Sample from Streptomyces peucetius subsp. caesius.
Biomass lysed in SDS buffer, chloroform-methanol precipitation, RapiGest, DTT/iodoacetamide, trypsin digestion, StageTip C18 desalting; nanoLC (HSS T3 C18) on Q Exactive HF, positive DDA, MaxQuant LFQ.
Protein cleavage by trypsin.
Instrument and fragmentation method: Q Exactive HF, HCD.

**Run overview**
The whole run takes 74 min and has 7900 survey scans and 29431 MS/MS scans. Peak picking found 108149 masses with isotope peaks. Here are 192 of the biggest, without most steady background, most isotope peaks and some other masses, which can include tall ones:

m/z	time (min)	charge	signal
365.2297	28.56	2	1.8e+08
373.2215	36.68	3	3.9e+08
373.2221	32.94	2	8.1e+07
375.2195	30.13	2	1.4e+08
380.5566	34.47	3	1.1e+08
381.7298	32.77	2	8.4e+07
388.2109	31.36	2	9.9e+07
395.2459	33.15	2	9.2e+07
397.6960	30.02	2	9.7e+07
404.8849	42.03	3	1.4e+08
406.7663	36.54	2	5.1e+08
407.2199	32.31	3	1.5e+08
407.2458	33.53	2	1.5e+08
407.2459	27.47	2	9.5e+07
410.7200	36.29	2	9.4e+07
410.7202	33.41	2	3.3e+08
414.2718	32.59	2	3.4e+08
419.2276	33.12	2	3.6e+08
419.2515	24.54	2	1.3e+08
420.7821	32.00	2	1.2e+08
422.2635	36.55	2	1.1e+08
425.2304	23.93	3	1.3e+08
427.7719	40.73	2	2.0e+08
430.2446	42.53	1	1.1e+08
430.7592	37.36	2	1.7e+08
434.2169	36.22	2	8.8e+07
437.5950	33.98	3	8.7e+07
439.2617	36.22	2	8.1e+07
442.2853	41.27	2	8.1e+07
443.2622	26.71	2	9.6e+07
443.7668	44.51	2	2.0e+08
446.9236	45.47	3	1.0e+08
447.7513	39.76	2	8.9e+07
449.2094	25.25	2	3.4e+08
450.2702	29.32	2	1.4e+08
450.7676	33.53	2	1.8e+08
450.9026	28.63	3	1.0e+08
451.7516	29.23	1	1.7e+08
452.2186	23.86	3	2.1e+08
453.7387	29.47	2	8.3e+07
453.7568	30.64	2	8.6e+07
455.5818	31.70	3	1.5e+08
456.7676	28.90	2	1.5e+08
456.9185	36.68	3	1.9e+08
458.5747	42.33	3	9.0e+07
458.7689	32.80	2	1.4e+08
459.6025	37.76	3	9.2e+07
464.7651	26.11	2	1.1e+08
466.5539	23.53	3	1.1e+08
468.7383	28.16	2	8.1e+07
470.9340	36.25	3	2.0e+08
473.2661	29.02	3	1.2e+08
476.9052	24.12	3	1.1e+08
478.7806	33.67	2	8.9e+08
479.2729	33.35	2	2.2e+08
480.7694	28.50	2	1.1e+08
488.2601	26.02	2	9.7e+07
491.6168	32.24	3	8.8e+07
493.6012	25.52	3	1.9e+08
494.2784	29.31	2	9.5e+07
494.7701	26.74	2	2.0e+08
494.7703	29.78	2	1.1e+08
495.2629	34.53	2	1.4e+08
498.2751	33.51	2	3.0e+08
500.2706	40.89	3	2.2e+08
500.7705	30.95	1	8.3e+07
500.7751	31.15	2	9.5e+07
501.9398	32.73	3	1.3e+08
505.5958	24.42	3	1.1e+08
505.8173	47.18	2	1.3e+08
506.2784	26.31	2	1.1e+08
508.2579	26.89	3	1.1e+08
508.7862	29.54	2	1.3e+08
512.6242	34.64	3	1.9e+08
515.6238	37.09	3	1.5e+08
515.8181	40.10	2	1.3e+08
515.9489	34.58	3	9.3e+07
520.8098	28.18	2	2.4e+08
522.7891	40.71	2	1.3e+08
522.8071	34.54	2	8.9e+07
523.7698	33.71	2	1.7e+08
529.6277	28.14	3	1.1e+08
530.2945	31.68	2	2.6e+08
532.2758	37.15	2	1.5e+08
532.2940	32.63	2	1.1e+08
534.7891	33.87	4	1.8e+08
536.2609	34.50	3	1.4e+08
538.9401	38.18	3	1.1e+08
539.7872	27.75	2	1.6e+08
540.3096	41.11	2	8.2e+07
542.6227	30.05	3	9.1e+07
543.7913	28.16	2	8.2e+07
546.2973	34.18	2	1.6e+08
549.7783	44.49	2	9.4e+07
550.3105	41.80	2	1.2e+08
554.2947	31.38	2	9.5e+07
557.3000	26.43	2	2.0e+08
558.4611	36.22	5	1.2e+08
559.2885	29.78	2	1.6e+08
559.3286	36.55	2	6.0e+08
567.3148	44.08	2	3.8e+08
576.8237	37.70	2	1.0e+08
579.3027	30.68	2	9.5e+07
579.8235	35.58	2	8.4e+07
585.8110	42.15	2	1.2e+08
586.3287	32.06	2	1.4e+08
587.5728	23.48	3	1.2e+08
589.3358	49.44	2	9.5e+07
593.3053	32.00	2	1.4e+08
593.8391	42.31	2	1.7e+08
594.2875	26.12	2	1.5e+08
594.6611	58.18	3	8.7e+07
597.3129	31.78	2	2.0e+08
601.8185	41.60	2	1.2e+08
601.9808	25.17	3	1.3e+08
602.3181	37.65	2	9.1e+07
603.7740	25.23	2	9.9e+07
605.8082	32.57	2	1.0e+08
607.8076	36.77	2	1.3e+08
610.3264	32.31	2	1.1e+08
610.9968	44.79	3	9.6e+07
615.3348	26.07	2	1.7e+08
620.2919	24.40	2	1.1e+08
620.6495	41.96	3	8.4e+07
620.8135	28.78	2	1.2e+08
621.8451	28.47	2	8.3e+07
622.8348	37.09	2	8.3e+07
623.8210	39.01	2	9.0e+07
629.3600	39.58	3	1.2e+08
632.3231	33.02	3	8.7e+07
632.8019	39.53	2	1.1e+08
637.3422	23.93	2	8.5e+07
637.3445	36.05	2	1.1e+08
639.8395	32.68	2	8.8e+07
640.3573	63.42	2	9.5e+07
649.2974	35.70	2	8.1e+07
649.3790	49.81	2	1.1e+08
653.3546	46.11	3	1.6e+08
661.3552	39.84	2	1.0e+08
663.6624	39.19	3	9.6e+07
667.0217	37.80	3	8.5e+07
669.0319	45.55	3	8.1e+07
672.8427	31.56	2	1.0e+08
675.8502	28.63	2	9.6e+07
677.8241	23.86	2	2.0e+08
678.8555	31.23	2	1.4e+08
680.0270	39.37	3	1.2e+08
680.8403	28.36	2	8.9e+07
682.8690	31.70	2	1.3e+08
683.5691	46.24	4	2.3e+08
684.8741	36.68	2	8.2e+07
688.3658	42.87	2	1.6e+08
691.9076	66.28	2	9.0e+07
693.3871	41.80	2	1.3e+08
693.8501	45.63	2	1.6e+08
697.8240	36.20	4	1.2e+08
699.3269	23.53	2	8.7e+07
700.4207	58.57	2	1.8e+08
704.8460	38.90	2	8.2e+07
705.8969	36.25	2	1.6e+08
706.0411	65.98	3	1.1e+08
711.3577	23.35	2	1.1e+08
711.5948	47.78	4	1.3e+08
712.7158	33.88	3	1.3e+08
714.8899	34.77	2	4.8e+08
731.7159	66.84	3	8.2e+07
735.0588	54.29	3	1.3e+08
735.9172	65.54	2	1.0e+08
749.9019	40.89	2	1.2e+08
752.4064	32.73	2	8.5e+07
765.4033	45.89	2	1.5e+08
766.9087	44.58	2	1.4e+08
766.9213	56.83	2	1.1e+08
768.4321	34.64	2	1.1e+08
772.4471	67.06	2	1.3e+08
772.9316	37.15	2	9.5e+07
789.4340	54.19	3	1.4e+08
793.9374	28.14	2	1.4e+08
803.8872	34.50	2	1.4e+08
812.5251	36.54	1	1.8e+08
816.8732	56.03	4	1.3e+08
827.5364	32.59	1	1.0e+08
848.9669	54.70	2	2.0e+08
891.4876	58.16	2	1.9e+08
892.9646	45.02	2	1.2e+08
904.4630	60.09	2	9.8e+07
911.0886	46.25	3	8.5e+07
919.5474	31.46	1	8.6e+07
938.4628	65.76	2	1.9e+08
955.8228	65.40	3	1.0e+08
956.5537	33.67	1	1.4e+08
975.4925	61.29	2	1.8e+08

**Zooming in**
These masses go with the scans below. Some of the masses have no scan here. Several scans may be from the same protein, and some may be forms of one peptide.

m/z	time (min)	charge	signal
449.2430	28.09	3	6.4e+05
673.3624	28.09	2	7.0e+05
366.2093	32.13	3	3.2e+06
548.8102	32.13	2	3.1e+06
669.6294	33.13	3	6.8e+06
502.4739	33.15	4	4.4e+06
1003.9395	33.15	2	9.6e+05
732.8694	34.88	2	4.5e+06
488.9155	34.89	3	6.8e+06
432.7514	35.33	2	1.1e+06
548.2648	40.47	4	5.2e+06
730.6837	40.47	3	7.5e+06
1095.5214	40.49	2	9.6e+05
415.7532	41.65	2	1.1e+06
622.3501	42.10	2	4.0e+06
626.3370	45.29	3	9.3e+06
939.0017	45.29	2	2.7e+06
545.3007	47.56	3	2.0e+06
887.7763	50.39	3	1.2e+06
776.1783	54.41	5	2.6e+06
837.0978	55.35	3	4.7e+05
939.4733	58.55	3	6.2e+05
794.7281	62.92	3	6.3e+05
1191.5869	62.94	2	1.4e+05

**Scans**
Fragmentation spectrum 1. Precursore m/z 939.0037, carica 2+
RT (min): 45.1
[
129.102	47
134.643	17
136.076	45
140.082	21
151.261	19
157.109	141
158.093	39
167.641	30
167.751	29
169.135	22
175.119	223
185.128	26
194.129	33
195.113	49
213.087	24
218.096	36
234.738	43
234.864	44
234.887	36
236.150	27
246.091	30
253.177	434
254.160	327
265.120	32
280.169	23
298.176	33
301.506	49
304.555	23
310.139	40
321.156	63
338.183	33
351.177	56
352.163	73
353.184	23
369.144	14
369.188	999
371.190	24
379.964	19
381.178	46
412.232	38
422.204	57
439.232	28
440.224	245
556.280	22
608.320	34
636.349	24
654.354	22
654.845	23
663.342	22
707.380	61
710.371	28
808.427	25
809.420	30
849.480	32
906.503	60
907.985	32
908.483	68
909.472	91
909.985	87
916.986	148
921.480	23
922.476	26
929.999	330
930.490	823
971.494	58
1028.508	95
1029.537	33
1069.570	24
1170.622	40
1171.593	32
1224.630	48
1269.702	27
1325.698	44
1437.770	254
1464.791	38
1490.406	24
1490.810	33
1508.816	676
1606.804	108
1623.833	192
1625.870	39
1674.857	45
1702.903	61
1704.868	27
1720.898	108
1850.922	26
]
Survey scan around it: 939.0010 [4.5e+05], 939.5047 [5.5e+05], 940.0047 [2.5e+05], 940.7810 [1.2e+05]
Sequence: RPDAPAVTYGPVTLTYR (0.99)
Fragment annotation:
ion	m/z
y1	175.119
y2	338.183
y3	439.232
y7	849.480
y8	906.503
y9	1069.570
y10	1170.622
y11	1269.702
y13	1437.770
y14	1508.816
y15	1623.833
y16	1720.898
b2	254.160
b3	369.188
b4	440.224
b6	608.320
b7	707.380
b8	808.427
b9	971.494
b10	1028.508
b12	1224.630
b13	1325.698
b13^2	663.342
b16	1702.903
y1-H2O	157.109
y1-NH3	158.093
y2-NH3	321.156
y3-NH3	422.204
y13-H2O^2	710.371
y14-H2O	1490.810
y15-NH3	1606.804
b2-H2O	236.150
b3-H2O	351.177
b3-NH3	352.163
b13-NH3^2	654.845
a4	412.232
precursor-H2O^2	929.999
precursor-NH3^2	930.490
internal PD	213.087
internal TY	265.120
internal PVT	298.176
internal PDAP	381.178
imm. Y	136.076

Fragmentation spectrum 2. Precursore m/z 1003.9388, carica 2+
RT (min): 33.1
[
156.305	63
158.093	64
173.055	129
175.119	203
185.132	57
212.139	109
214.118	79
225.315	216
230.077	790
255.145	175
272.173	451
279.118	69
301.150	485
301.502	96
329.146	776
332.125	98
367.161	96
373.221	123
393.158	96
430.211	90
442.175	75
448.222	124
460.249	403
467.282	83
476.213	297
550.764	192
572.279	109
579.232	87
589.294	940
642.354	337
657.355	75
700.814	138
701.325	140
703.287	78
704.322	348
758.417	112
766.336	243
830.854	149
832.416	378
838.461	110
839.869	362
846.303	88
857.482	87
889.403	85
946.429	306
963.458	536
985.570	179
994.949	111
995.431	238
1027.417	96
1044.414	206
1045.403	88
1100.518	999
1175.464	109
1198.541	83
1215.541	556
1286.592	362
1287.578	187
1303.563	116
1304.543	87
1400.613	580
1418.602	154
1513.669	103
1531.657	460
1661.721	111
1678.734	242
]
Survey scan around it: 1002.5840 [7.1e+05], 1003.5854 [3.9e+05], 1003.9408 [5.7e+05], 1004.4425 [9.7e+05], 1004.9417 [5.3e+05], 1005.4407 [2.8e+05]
Sequence: DGGVFMNADHMKDQ(+0.98)STPR (0.99)
Fragment annotation:
ion	m/z
y1	175.119
y2	272.173
y3	373.221
y4	460.249
y5	589.294
y6	704.322
y7	832.416
y8	963.458
y9	1100.518
y9^2	550.764
y10	1215.541
y11	1286.592
y12	1400.613
y12^2	700.814
y13	1531.657
y13^2	766.336
y14	1678.734
y14^2	839.869
y15^2	889.403
y17^2	946.429
b2	173.055
b3	230.077
b4	329.146
b5	476.213
b10	1044.414
b11	1175.464
b12	1303.563
b13	1418.602
y1-NH3	158.093
y2-NH3	255.145
y13-H2O	1513.669
y14-NH3	1661.721
y14-H2O^2	830.854
b7-H2O	703.287
b11-H2O^2	579.232
a4	301.150
a5	448.222
precursor-NH3^2	995.431
internal GGV	214.118
internal FM	279.118
internal FMN	393.158

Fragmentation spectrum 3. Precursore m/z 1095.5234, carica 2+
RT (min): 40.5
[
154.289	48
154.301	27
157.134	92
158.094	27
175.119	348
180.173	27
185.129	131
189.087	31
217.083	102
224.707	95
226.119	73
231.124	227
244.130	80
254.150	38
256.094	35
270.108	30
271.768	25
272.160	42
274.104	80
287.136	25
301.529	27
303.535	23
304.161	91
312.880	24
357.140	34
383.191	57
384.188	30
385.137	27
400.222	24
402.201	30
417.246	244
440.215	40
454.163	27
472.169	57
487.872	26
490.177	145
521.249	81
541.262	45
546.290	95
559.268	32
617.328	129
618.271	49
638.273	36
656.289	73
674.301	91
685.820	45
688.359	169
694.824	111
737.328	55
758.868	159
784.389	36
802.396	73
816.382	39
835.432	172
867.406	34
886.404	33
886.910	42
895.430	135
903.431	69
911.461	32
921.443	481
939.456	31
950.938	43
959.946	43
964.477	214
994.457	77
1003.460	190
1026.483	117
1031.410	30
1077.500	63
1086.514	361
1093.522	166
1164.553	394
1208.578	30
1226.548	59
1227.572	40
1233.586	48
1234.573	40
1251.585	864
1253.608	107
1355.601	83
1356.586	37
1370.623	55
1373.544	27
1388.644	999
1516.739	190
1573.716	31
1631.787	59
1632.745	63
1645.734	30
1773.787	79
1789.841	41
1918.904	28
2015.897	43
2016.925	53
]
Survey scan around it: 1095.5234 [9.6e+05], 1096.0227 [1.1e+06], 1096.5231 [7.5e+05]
Sequence: ALSEGTDKHSAEEFAAELER (0.99)
Fragment annotation:
ion	m/z
y1	175.119
y2	304.161
y3	417.246
y4	546.290
y5	617.328
y6	688.359
y7	835.432
y8	964.477
y9	1093.522
y10	1164.553
y11	1251.585
y12	1388.644
y12^2	694.824
y13	1516.739
y13^2	758.868
y14	1631.787
y14^2	816.382
y16	1789.841
y16^2	895.430
y17	1918.904
y17^2	959.946
y18^2	1003.460
b2	185.129
b3	272.160
b6	559.268
b7	674.301
b8	802.396
b9	939.456
b10	1026.483
b12	1226.548
b13	1355.601
b15	1573.716
b17	1773.787
b19	2015.897
y1-NH3	158.094
y2-NH3	287.136
y3-NH3	400.222
y11-H2O	1233.586
y11-NH3	1234.573
y12-H2O	1370.623
y12-H2O^2	685.820
y16-H2O^2	886.404
y16-NH3^2	886.910
y17-H2O^2	950.938
y18-H2O^2	994.457
b3-H2O	254.150
b4-H2O	383.191
b5-H2O	440.215
b6-H2O	541.262
b7-H2O	656.289
b8-H2O	784.389
b9-H2O	921.443
b12-H2O	1208.578
a2	157.134
a9	911.461
precursor-H2O^2	1086.514
internal SE-CO	189.087
internal SE	217.083
internal DK	244.130
internal SEG-H2O	256.094
internal SEG	274.104
internal GTDK	402.201

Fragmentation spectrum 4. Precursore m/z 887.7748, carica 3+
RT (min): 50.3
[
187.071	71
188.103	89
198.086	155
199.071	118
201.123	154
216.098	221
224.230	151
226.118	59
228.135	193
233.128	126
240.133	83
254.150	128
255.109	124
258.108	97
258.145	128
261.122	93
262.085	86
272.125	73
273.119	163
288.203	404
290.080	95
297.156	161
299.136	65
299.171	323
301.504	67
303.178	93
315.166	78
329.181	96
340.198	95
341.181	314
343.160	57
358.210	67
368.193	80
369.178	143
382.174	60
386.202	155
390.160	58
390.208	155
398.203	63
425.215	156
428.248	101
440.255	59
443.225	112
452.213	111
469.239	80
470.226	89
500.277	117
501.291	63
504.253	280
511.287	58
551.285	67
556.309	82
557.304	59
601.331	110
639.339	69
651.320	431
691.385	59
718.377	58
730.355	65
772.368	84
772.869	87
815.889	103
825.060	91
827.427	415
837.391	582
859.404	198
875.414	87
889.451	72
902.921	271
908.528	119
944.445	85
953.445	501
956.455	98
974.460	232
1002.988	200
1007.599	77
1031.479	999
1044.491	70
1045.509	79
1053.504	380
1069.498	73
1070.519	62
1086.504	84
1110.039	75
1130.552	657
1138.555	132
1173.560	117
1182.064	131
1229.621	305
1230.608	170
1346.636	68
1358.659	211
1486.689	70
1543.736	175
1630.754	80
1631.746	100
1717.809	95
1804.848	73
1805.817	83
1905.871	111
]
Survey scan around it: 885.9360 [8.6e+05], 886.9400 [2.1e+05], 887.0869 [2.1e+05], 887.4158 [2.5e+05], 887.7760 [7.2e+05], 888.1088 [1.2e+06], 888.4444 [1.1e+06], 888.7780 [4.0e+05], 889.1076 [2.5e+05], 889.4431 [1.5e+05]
Sequence: AVQSGITVTSSSGQEVVGHWFNSQR (0.99)
Fragment annotation:
ion	m/z
y2	303.178
y3	390.208
y4	504.253
y5	651.320
y6	837.391
y7	974.460
y8	1031.479
y9	1130.552
y10	1229.621
y11	1358.659
y13	1543.736
y13^2	772.368
y14	1630.754
y14^2	815.889
y15	1717.809
y15^2	859.404
y16	1804.848
y16^2	902.921
y17	1905.871
y17^2	953.445
y18^2	1002.988
y19^2	1053.504
y20^2	1110.039
y21^2	1138.555
y22^2	1182.064
b3	299.171
b4	386.202
b5	443.225
b6	556.309
y7-H2O	956.455
y17-H2O^2	944.445
y19-H2O^2	1044.491
y22-NH3^2	1173.560
b4-H2O	368.193
b4-NH3	369.178
b5-H2O	425.215
b7-H2O	639.339
b21-H2O^2	1070.519
a4	358.210
internal QS-CO	188.103
internal QS-H2O	198.086
internal TV	201.123
internal QS	216.098
internal VQ	228.135
internal SGI-H2O	240.133
internal QSG-H2O	255.109
internal QE	258.108
internal SGI	258.145
internal QSG	273.119
internal VQS-H2O	297.156
internal VQS	315.166
y13^2 M+1	772.869
y14 M+1	1631.746

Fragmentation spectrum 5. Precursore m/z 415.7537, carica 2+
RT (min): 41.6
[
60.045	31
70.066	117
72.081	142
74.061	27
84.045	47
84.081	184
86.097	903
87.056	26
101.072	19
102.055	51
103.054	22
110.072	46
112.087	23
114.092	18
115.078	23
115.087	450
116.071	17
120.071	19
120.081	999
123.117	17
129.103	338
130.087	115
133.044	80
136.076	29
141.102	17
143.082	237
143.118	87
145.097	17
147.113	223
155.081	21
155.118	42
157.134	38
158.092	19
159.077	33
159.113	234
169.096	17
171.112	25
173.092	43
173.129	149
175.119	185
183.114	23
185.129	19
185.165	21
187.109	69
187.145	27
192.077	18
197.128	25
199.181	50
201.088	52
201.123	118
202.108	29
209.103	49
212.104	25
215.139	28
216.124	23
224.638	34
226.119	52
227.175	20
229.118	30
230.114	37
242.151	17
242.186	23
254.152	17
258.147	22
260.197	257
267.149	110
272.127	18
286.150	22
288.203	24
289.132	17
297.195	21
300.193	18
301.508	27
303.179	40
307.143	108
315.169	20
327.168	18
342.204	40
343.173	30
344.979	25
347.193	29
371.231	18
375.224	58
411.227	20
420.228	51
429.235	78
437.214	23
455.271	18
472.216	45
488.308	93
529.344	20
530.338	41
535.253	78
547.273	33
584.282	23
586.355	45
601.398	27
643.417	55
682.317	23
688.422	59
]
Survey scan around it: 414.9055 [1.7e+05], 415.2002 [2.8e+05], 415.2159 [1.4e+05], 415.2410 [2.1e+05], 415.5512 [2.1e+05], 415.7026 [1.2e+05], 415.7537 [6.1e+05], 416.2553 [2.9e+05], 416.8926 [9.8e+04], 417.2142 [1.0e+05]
Sequence: AASLLDIK (0.99)
Source protein: Pseudouridine synthase (OGH68_09040, A0ABY6I3R6)
Fragment annotation:
ion	m/z
y1	147.113
y2	260.197
y3	375.224
y4	488.308
y5	601.398
y6	688.422
b2	143.082
b3	230.114
y1-H2O	129.103
y1-NH3	130.087
y2-H2O	242.186
y7-H2O^2	371.231
b3-H2O	212.104
a2	115.087
internal LLD	342.204
internal SLLD	429.235
imm. S	60.045
imm. K-NH3	84.081
imm. L/I	86.097

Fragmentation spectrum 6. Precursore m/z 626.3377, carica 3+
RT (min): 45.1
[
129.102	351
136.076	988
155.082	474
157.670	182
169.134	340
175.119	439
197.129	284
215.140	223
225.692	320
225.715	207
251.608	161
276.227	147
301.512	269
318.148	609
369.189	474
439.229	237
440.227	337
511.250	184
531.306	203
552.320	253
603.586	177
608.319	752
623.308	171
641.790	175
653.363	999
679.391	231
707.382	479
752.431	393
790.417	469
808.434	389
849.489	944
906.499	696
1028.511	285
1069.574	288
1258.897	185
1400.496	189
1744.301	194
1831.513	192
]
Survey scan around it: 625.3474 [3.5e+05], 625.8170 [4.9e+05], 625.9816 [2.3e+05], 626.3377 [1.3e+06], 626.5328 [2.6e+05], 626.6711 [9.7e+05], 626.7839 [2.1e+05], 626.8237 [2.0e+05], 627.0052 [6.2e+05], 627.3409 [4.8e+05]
Same neutral mass as scan 1, at another charge and at about the same time. Recurring here: that scan's b7, b8, b10, y1, y3, y7, y8 and y9.
Sequence: RPDAPAVTYGPVTLTYR (0.99)
Fragment annotation:
ion	m/z
y1	175.119
y3	439.229
y4	552.320
y5	653.363
y6	752.431
y7	849.489
y8	906.499
y9	1069.574
b3	369.189
b4	440.227
b6	608.319
b7	707.382
b8	808.434
b10	1028.511
b8-H2O	790.417
a7	679.391
internal GP	155.082
internal PV-CO	169.134
internal PV	197.129
internal TL	215.140
internal YGP	318.148
imm. Y	136.076

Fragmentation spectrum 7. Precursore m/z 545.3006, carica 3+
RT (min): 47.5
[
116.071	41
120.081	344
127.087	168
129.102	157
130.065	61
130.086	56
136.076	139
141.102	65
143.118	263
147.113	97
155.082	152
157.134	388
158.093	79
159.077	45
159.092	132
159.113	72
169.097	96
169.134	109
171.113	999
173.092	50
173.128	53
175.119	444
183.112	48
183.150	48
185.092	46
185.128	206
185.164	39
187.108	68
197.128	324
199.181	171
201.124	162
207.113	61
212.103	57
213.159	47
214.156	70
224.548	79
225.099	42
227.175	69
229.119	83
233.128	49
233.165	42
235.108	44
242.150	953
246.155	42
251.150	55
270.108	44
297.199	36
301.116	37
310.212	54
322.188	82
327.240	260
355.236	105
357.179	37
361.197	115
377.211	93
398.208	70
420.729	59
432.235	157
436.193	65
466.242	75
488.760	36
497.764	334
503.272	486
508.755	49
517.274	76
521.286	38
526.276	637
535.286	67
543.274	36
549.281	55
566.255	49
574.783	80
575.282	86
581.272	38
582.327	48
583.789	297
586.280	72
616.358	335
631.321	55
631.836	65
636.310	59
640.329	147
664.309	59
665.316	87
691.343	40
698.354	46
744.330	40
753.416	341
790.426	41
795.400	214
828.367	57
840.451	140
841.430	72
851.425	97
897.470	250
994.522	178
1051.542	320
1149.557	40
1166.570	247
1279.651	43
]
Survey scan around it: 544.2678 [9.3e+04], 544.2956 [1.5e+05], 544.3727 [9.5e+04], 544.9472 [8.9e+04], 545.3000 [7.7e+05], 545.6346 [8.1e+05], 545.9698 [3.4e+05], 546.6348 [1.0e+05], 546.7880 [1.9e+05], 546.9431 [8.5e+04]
Sequence: LGAIIDGPGSHIAAWR (0.99)
Fragment annotation:
ion	m/z
y1	175.119
y2	361.197
y3	432.235
y4	503.272
y5	616.358
y6	753.416
y6^2	377.211
y7	840.451
y7^2	420.729
y8	897.470
y9	994.522
y9^2	497.764
y10	1051.542
y10^2	526.276
y11	1166.570
y11^2	583.789
y12	1279.651
y12^2	640.329
b2	171.113
b3	242.150
b4	355.236
y1-NH3	158.093
y9-H2O^2	488.760
y10-H2O^2	517.274
y11-H2O^2	574.783
y12-H2O^2	631.321
a2	143.118
a3	214.156
a4	327.240
internal GP-CO	127.087
internal GP	155.082
internal AI-CO	157.134
internal AI	185.128
internal II-CO	199.181
internal ID-CO	201.124
internal GPG	212.103
internal SH	225.099
internal II	227.175
internal ID	229.119
internal HI	251.150
internal DGP	270.108
internal HIA	322.188
imm. W	159.092
y11-H2O^2 M+1	575.282

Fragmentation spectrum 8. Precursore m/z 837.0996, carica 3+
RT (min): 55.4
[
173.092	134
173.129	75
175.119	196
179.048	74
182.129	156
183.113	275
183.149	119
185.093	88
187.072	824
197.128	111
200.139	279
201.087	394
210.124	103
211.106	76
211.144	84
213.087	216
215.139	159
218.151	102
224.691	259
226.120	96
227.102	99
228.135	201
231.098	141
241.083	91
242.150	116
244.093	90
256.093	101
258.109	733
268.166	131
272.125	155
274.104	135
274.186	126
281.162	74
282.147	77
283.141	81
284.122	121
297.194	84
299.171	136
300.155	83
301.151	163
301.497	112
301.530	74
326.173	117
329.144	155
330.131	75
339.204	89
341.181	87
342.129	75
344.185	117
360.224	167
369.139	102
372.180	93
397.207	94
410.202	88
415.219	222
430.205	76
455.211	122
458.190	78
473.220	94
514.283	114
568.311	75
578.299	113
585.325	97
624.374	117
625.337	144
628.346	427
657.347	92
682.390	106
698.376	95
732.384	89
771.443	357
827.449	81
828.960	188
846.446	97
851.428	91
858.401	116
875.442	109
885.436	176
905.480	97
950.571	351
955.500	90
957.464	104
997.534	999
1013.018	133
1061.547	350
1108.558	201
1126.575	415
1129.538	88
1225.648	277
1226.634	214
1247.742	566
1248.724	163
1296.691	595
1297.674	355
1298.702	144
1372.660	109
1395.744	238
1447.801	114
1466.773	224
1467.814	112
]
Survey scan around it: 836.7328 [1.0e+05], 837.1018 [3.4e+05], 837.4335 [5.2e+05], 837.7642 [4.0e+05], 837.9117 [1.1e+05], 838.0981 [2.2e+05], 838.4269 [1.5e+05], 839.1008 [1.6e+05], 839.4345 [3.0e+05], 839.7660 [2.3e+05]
Sequence: GEAAEEITEIAVAVEPEPAKN(+0.98)AAAK (0.95)
Fragment annotation:
ion	m/z
y2	218.151
y4	360.224
y8	771.443
y10	997.534
y11	1126.575
y12	1225.648
y13	1296.691
y14	1395.744
y14^2	698.376
y15	1466.773
y18^2	905.480
y24^2	1226.634
b2	187.072
b3	258.109
b4	329.144
b5	458.190
y2-H2O	200.139
y7-NH3	657.347
y11-H2O	1108.558
y17-NH3^2	846.446
a4	301.151
internal AVA	242.150
internal EAA	272.125
internal AVE-H2O	282.147
internal PAK	297.194
internal AVE	300.155
internal VEP	326.173
internal AEE	330.131
internal EIT	344.185
internal EEI	372.180
internal AVEP	397.207
internal TEIA	415.219

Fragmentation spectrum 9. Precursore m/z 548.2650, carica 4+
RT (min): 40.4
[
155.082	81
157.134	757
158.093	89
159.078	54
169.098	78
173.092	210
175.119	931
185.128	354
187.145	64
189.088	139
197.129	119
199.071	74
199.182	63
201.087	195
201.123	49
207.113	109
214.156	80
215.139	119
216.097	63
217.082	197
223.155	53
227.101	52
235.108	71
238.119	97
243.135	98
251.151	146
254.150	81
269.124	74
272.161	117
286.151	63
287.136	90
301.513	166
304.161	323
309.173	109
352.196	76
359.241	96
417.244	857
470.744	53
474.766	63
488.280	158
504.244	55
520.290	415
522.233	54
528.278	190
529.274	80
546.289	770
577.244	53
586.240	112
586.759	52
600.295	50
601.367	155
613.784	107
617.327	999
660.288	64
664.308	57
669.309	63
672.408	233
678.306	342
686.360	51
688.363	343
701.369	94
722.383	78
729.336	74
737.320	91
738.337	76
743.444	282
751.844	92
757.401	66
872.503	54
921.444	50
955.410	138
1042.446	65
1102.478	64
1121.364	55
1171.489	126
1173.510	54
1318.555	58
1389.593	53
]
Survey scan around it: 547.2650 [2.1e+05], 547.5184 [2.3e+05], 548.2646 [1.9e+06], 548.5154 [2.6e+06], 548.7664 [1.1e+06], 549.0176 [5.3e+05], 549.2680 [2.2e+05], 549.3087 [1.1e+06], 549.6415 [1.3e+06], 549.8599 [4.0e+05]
The same neutral mass as scan 3, in a different charge state and at about the same time. The peaks in common include scan 3's b2, b3, y1, y2, y3, y4, y5 and y6.
Sequence: ALSEGTDKHSAEEFAAELER (0.99)
Fragment annotation:
ion	m/z
y1	175.119
y2	304.161
y3	417.244
y4	546.289
y5	617.327
y6	688.363
y18^3	669.309
b2	185.128
b3	272.161
b12^2	613.784
b13^2	678.306
b14^2	751.844
y1-NH3	158.093
y2-H2O	286.151
y2-NH3	287.136
y4-H2O	528.278
y5-NH3	600.295
b3-H2O	254.150
b9-H2O	921.444
a2	157.134
internal GT	159.078
internal AE-CO	173.092
internal SE-CO	189.088
internal SE-H2O	199.071
internal AE	201.087
internal LS	201.123
internal EL-CO	215.139
internal SE	217.082
internal EL	243.135

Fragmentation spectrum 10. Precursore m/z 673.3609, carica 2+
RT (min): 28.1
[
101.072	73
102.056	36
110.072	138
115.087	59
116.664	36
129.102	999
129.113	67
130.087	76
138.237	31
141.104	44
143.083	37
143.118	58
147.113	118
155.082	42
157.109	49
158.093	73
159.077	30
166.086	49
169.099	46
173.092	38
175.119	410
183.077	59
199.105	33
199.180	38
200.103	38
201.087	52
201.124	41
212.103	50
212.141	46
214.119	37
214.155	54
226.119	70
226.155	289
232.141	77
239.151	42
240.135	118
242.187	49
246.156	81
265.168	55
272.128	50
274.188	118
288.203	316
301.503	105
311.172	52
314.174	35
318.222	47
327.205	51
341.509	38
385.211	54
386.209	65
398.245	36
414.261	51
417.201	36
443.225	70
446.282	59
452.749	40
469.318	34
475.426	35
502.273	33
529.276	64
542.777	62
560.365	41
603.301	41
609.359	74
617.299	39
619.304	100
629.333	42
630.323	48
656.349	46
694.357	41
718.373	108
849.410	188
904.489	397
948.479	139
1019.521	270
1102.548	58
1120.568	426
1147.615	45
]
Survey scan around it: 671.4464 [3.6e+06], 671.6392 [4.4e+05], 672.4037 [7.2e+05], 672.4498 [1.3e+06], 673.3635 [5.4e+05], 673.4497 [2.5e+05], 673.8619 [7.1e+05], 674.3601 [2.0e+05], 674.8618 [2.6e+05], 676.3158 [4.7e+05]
Sequence: PKTAVMVSEEVR (0.99)
Fragment annotation:
ion	m/z
y1	175.119
y2	274.188
y5	619.304
y6	718.373
y7	849.410
y8	948.479
y9	1019.521
y10	1120.568
b2	226.155
b3	327.205
b4	398.245
y1-H2O	157.109
y1-NH3	158.093
y10-H2O	1102.548
imm. E	102.056
imm. R	129.113

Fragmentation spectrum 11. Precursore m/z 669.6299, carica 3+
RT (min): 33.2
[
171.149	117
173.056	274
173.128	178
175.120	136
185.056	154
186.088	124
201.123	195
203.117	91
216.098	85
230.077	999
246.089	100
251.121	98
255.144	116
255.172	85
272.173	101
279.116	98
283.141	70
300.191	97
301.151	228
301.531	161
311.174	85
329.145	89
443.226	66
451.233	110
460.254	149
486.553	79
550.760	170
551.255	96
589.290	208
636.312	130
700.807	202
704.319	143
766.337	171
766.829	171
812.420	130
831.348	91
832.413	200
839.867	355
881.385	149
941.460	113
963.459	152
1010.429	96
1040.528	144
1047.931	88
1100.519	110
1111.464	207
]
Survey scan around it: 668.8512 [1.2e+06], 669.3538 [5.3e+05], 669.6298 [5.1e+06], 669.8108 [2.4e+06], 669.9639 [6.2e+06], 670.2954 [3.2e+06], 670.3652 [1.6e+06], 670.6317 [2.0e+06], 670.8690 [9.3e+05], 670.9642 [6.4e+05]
Same neutral mass as scan 2, in a different charge state and at about the same time. The peaks in common include scan 2's y6, y7, y8, y9, y9^2, y12^2, y13^2 and y14^2.
Sequence: DGGVFMNADHMKDQ(+0.98)STPR (0.98)
Fragment annotation:
ion	m/z
y1	175.120
y2	272.173
y4	460.254
y5	589.290
y6	704.319
y7	832.413
y8	963.459
y9	1100.519
y9^2	550.760
y12^2	700.807
y13^2	766.337
y14^2	839.867
b2	173.056
b3	230.077
b4	329.145
y2-NH3	255.144
y4-NH3	443.226
y14-NH3^2	831.348
a4	301.151
internal NA	186.088
internal MN	246.089
internal FM-CO	251.121
internal FM	279.116

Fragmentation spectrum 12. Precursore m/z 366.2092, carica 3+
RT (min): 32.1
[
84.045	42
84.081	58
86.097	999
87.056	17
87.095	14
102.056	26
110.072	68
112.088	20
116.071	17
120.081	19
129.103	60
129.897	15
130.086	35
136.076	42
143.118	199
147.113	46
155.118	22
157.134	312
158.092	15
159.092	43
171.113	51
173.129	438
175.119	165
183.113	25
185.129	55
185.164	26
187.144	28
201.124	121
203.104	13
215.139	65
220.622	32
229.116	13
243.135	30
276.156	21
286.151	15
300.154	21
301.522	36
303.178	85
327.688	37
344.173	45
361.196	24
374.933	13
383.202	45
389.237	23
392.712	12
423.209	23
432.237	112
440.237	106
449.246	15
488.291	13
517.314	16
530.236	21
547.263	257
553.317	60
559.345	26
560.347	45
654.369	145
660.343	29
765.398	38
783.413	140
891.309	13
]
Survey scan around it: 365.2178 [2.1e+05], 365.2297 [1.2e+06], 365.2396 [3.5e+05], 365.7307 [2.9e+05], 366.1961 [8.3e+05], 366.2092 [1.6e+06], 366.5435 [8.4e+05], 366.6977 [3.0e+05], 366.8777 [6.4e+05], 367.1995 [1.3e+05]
Sequence: LSLETLHQR (0.99)
Fragment annotation:
ion	m/z
y1	175.119
y2	303.178
y3	440.237
y3^2	220.622
y4	553.317
y5	654.369
y5^2	327.688
y6	783.413
b2	201.124
y1-NH3	158.092
y2-NH3	286.151
y3-NH3	423.209
y6-H2O	765.398
y6-H2O^2	383.202
b2-H2O	183.113
a2	173.129
internal TL-CO	187.144
internal TL	215.139
internal LE	243.135
imm. E-H2O	84.045
imm. L/I	86.097
imm. E	102.056
imm. H	110.072
imm. R-NH3	112.088

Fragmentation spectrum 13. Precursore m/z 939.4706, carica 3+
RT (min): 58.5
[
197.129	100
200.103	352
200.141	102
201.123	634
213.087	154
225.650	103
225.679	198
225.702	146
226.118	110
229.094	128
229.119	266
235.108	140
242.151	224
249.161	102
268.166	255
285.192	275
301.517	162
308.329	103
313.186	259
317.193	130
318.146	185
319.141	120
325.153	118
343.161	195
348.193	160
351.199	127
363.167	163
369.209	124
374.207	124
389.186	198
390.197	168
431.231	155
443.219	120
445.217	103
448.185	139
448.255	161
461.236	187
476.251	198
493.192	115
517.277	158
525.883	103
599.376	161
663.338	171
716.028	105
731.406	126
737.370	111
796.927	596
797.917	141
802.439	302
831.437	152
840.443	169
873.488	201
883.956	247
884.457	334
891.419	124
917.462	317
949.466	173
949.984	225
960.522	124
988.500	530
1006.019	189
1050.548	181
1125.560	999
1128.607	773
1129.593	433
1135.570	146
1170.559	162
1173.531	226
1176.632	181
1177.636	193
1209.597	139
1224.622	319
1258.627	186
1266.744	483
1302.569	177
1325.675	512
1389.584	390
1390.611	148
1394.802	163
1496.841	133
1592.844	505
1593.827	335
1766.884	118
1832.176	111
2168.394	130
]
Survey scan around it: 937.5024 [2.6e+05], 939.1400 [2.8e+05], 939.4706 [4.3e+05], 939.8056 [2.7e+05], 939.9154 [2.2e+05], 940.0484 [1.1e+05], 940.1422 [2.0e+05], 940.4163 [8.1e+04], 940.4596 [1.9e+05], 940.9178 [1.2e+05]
Sequence: unassigned

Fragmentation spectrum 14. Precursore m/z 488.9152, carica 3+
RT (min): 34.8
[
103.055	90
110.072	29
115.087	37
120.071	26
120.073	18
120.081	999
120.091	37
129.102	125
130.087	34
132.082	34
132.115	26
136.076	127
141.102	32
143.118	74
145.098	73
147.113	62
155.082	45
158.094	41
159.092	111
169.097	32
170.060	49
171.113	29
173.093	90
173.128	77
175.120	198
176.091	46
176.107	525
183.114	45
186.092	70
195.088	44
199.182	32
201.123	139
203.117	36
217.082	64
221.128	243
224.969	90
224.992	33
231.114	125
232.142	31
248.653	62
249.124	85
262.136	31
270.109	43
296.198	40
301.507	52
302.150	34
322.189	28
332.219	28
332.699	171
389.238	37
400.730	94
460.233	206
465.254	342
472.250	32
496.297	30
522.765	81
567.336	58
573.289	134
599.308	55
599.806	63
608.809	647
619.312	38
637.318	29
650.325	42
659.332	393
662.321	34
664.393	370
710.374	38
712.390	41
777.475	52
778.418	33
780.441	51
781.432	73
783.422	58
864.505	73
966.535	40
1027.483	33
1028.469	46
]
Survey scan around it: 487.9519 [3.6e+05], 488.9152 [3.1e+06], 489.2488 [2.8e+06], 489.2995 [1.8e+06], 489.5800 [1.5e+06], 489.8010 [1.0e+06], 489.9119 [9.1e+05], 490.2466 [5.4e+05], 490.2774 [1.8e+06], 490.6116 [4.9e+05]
Sequence: FTATDEALRPMGR (0.99)
Fragment annotation:
ion	m/z
y1	175.120
y2	232.142
y4	460.233
y7^2	400.730
y8^2	465.254
y9^2	522.765
y10^2	573.289
y11^2	608.809
y12^2	659.332
b2	249.124
y1-NH3	158.094
y5-NH3	599.308
y6-NH3	712.390
y7-NH3	783.422
y11-H2O^2	599.806
y12-H2O^2	650.325
b2-H2O	231.114
b3-H2O	302.150
a2	221.128
internal TA-CO	145.098
internal TA-H2O	155.082
internal TA	173.093
internal TD	217.082
imm. F	120.081

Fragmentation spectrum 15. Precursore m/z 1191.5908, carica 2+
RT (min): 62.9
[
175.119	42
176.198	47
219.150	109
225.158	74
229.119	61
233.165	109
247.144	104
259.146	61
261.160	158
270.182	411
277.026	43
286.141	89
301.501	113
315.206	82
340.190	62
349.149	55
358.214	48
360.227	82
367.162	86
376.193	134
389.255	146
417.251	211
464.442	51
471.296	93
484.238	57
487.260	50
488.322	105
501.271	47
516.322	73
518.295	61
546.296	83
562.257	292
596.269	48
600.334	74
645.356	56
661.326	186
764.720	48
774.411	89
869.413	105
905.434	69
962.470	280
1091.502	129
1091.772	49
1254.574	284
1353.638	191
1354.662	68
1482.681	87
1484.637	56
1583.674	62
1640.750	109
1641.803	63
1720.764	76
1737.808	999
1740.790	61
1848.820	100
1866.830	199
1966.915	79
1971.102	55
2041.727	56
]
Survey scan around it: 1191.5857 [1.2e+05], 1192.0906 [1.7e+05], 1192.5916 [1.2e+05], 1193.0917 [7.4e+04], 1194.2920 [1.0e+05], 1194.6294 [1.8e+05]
Sequence: GVLFVEPGTEVYEGMIVGENSR (0.99)
Fragment annotation:
ion	m/z
y1	175.119
y3	376.193
y5	562.257
y6	661.326
y7	774.411
y8	905.434
y9	962.470
y10	1091.502
y11	1254.574
y12	1353.638
y13	1482.681
y15	1640.750
y16	1737.808
y16^2	869.413
y17	1866.830
b3	270.182
b4	417.251
b5	516.322
b6	645.356
y16-NH3	1720.764
y17-H2O	1848.820
a4	389.255
a5	488.322
internal FV-CO	219.150
internal VE	229.119
internal LF-CO	233.165
internal FV	247.144
internal LF	261.160
internal VGE	286.141
internal VLF	360.227
internal PGTEV	484.238

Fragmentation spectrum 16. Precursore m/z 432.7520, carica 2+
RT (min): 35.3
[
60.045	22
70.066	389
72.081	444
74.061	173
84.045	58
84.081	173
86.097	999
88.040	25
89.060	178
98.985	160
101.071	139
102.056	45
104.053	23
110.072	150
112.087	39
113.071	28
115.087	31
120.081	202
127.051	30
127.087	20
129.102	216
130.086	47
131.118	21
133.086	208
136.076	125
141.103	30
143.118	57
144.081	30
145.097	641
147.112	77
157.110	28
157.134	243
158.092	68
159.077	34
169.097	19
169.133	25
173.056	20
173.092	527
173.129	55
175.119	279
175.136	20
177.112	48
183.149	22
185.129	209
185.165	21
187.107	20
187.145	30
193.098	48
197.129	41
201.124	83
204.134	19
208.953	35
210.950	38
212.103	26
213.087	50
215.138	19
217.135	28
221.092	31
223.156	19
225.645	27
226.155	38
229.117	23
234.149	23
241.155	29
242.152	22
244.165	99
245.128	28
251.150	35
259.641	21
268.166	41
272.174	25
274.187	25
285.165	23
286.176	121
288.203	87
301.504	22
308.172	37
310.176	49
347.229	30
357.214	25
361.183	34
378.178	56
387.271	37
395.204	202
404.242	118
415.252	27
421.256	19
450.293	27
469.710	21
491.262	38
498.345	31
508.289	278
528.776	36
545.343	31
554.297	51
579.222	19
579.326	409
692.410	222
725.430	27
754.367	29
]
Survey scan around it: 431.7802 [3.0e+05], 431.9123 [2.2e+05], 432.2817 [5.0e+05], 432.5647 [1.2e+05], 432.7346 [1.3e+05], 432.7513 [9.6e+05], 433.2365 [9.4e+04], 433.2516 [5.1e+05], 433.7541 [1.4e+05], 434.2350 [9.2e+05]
Sequence: TALALGYR (0.99)
Fragment annotation:
ion	m/z
y1	175.119
y3	395.204
y4	508.289
y5	579.326
y6	692.410
b2	173.092
b3	286.176
b4	357.214
y1-H2O	157.110
y1-NH3	158.092
y3-NH3	378.178
y4-NH3	491.262
b3-H2O	268.166
a1	74.061
a2	145.097
internal AL-CO	157.134
internal AL	185.129
internal GY-CO	193.098
internal GY	221.092
internal ALG	242.152
imm. L/I	86.097
imm. R-NH3	112.087
imm. Y	136.076

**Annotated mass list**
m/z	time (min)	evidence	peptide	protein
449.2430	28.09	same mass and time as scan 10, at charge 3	PKTAVMVSEEVR	-
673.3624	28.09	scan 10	PKTAVMVSEEVR	-
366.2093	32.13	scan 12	LSLETLHQR	-
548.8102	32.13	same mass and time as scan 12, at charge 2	LSLETLHQR	-
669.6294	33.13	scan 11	DGGVFMNADHMKDQ(+0.98)STPR	-
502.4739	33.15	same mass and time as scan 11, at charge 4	DGGVFMNADHMKDQ(+0.98)STPR	-
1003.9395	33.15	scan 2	DGGVFMNADHMKDQ(+0.98)STPR	-
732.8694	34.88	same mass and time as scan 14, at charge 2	FTATDEALRPMGR	-
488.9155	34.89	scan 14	FTATDEALRPMGR	-
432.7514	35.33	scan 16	TALALGYR	-
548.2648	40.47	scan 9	ALSEGTDKHSAEEFAAELER	-
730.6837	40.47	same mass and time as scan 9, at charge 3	ALSEGTDKHSAEEFAAELER	-
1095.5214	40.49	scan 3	ALSEGTDKHSAEEFAAELER	-
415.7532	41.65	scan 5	AASLLDIK	Pseudouridine synthase (A0ABY6I3R6)
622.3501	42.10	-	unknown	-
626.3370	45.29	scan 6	RPDAPAVTYGPVTLTYR	-
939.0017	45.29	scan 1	RPDAPAVTYGPVTLTYR	-
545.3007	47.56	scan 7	LGAIIDGPGSHIAAWR	-
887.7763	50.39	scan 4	AVQSGITVTSSSGQEVVGHWFNSQR	-
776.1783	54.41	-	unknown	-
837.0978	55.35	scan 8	GEAAEEITEIAVAVEPEPAKN(+0.98)AAAK	-
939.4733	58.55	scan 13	unknown	-
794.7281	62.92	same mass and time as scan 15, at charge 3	GVLFVEPGTEVYEGMIVGENSR	-
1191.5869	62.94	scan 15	GVLFVEPGTEVYEGMIVGENSR	-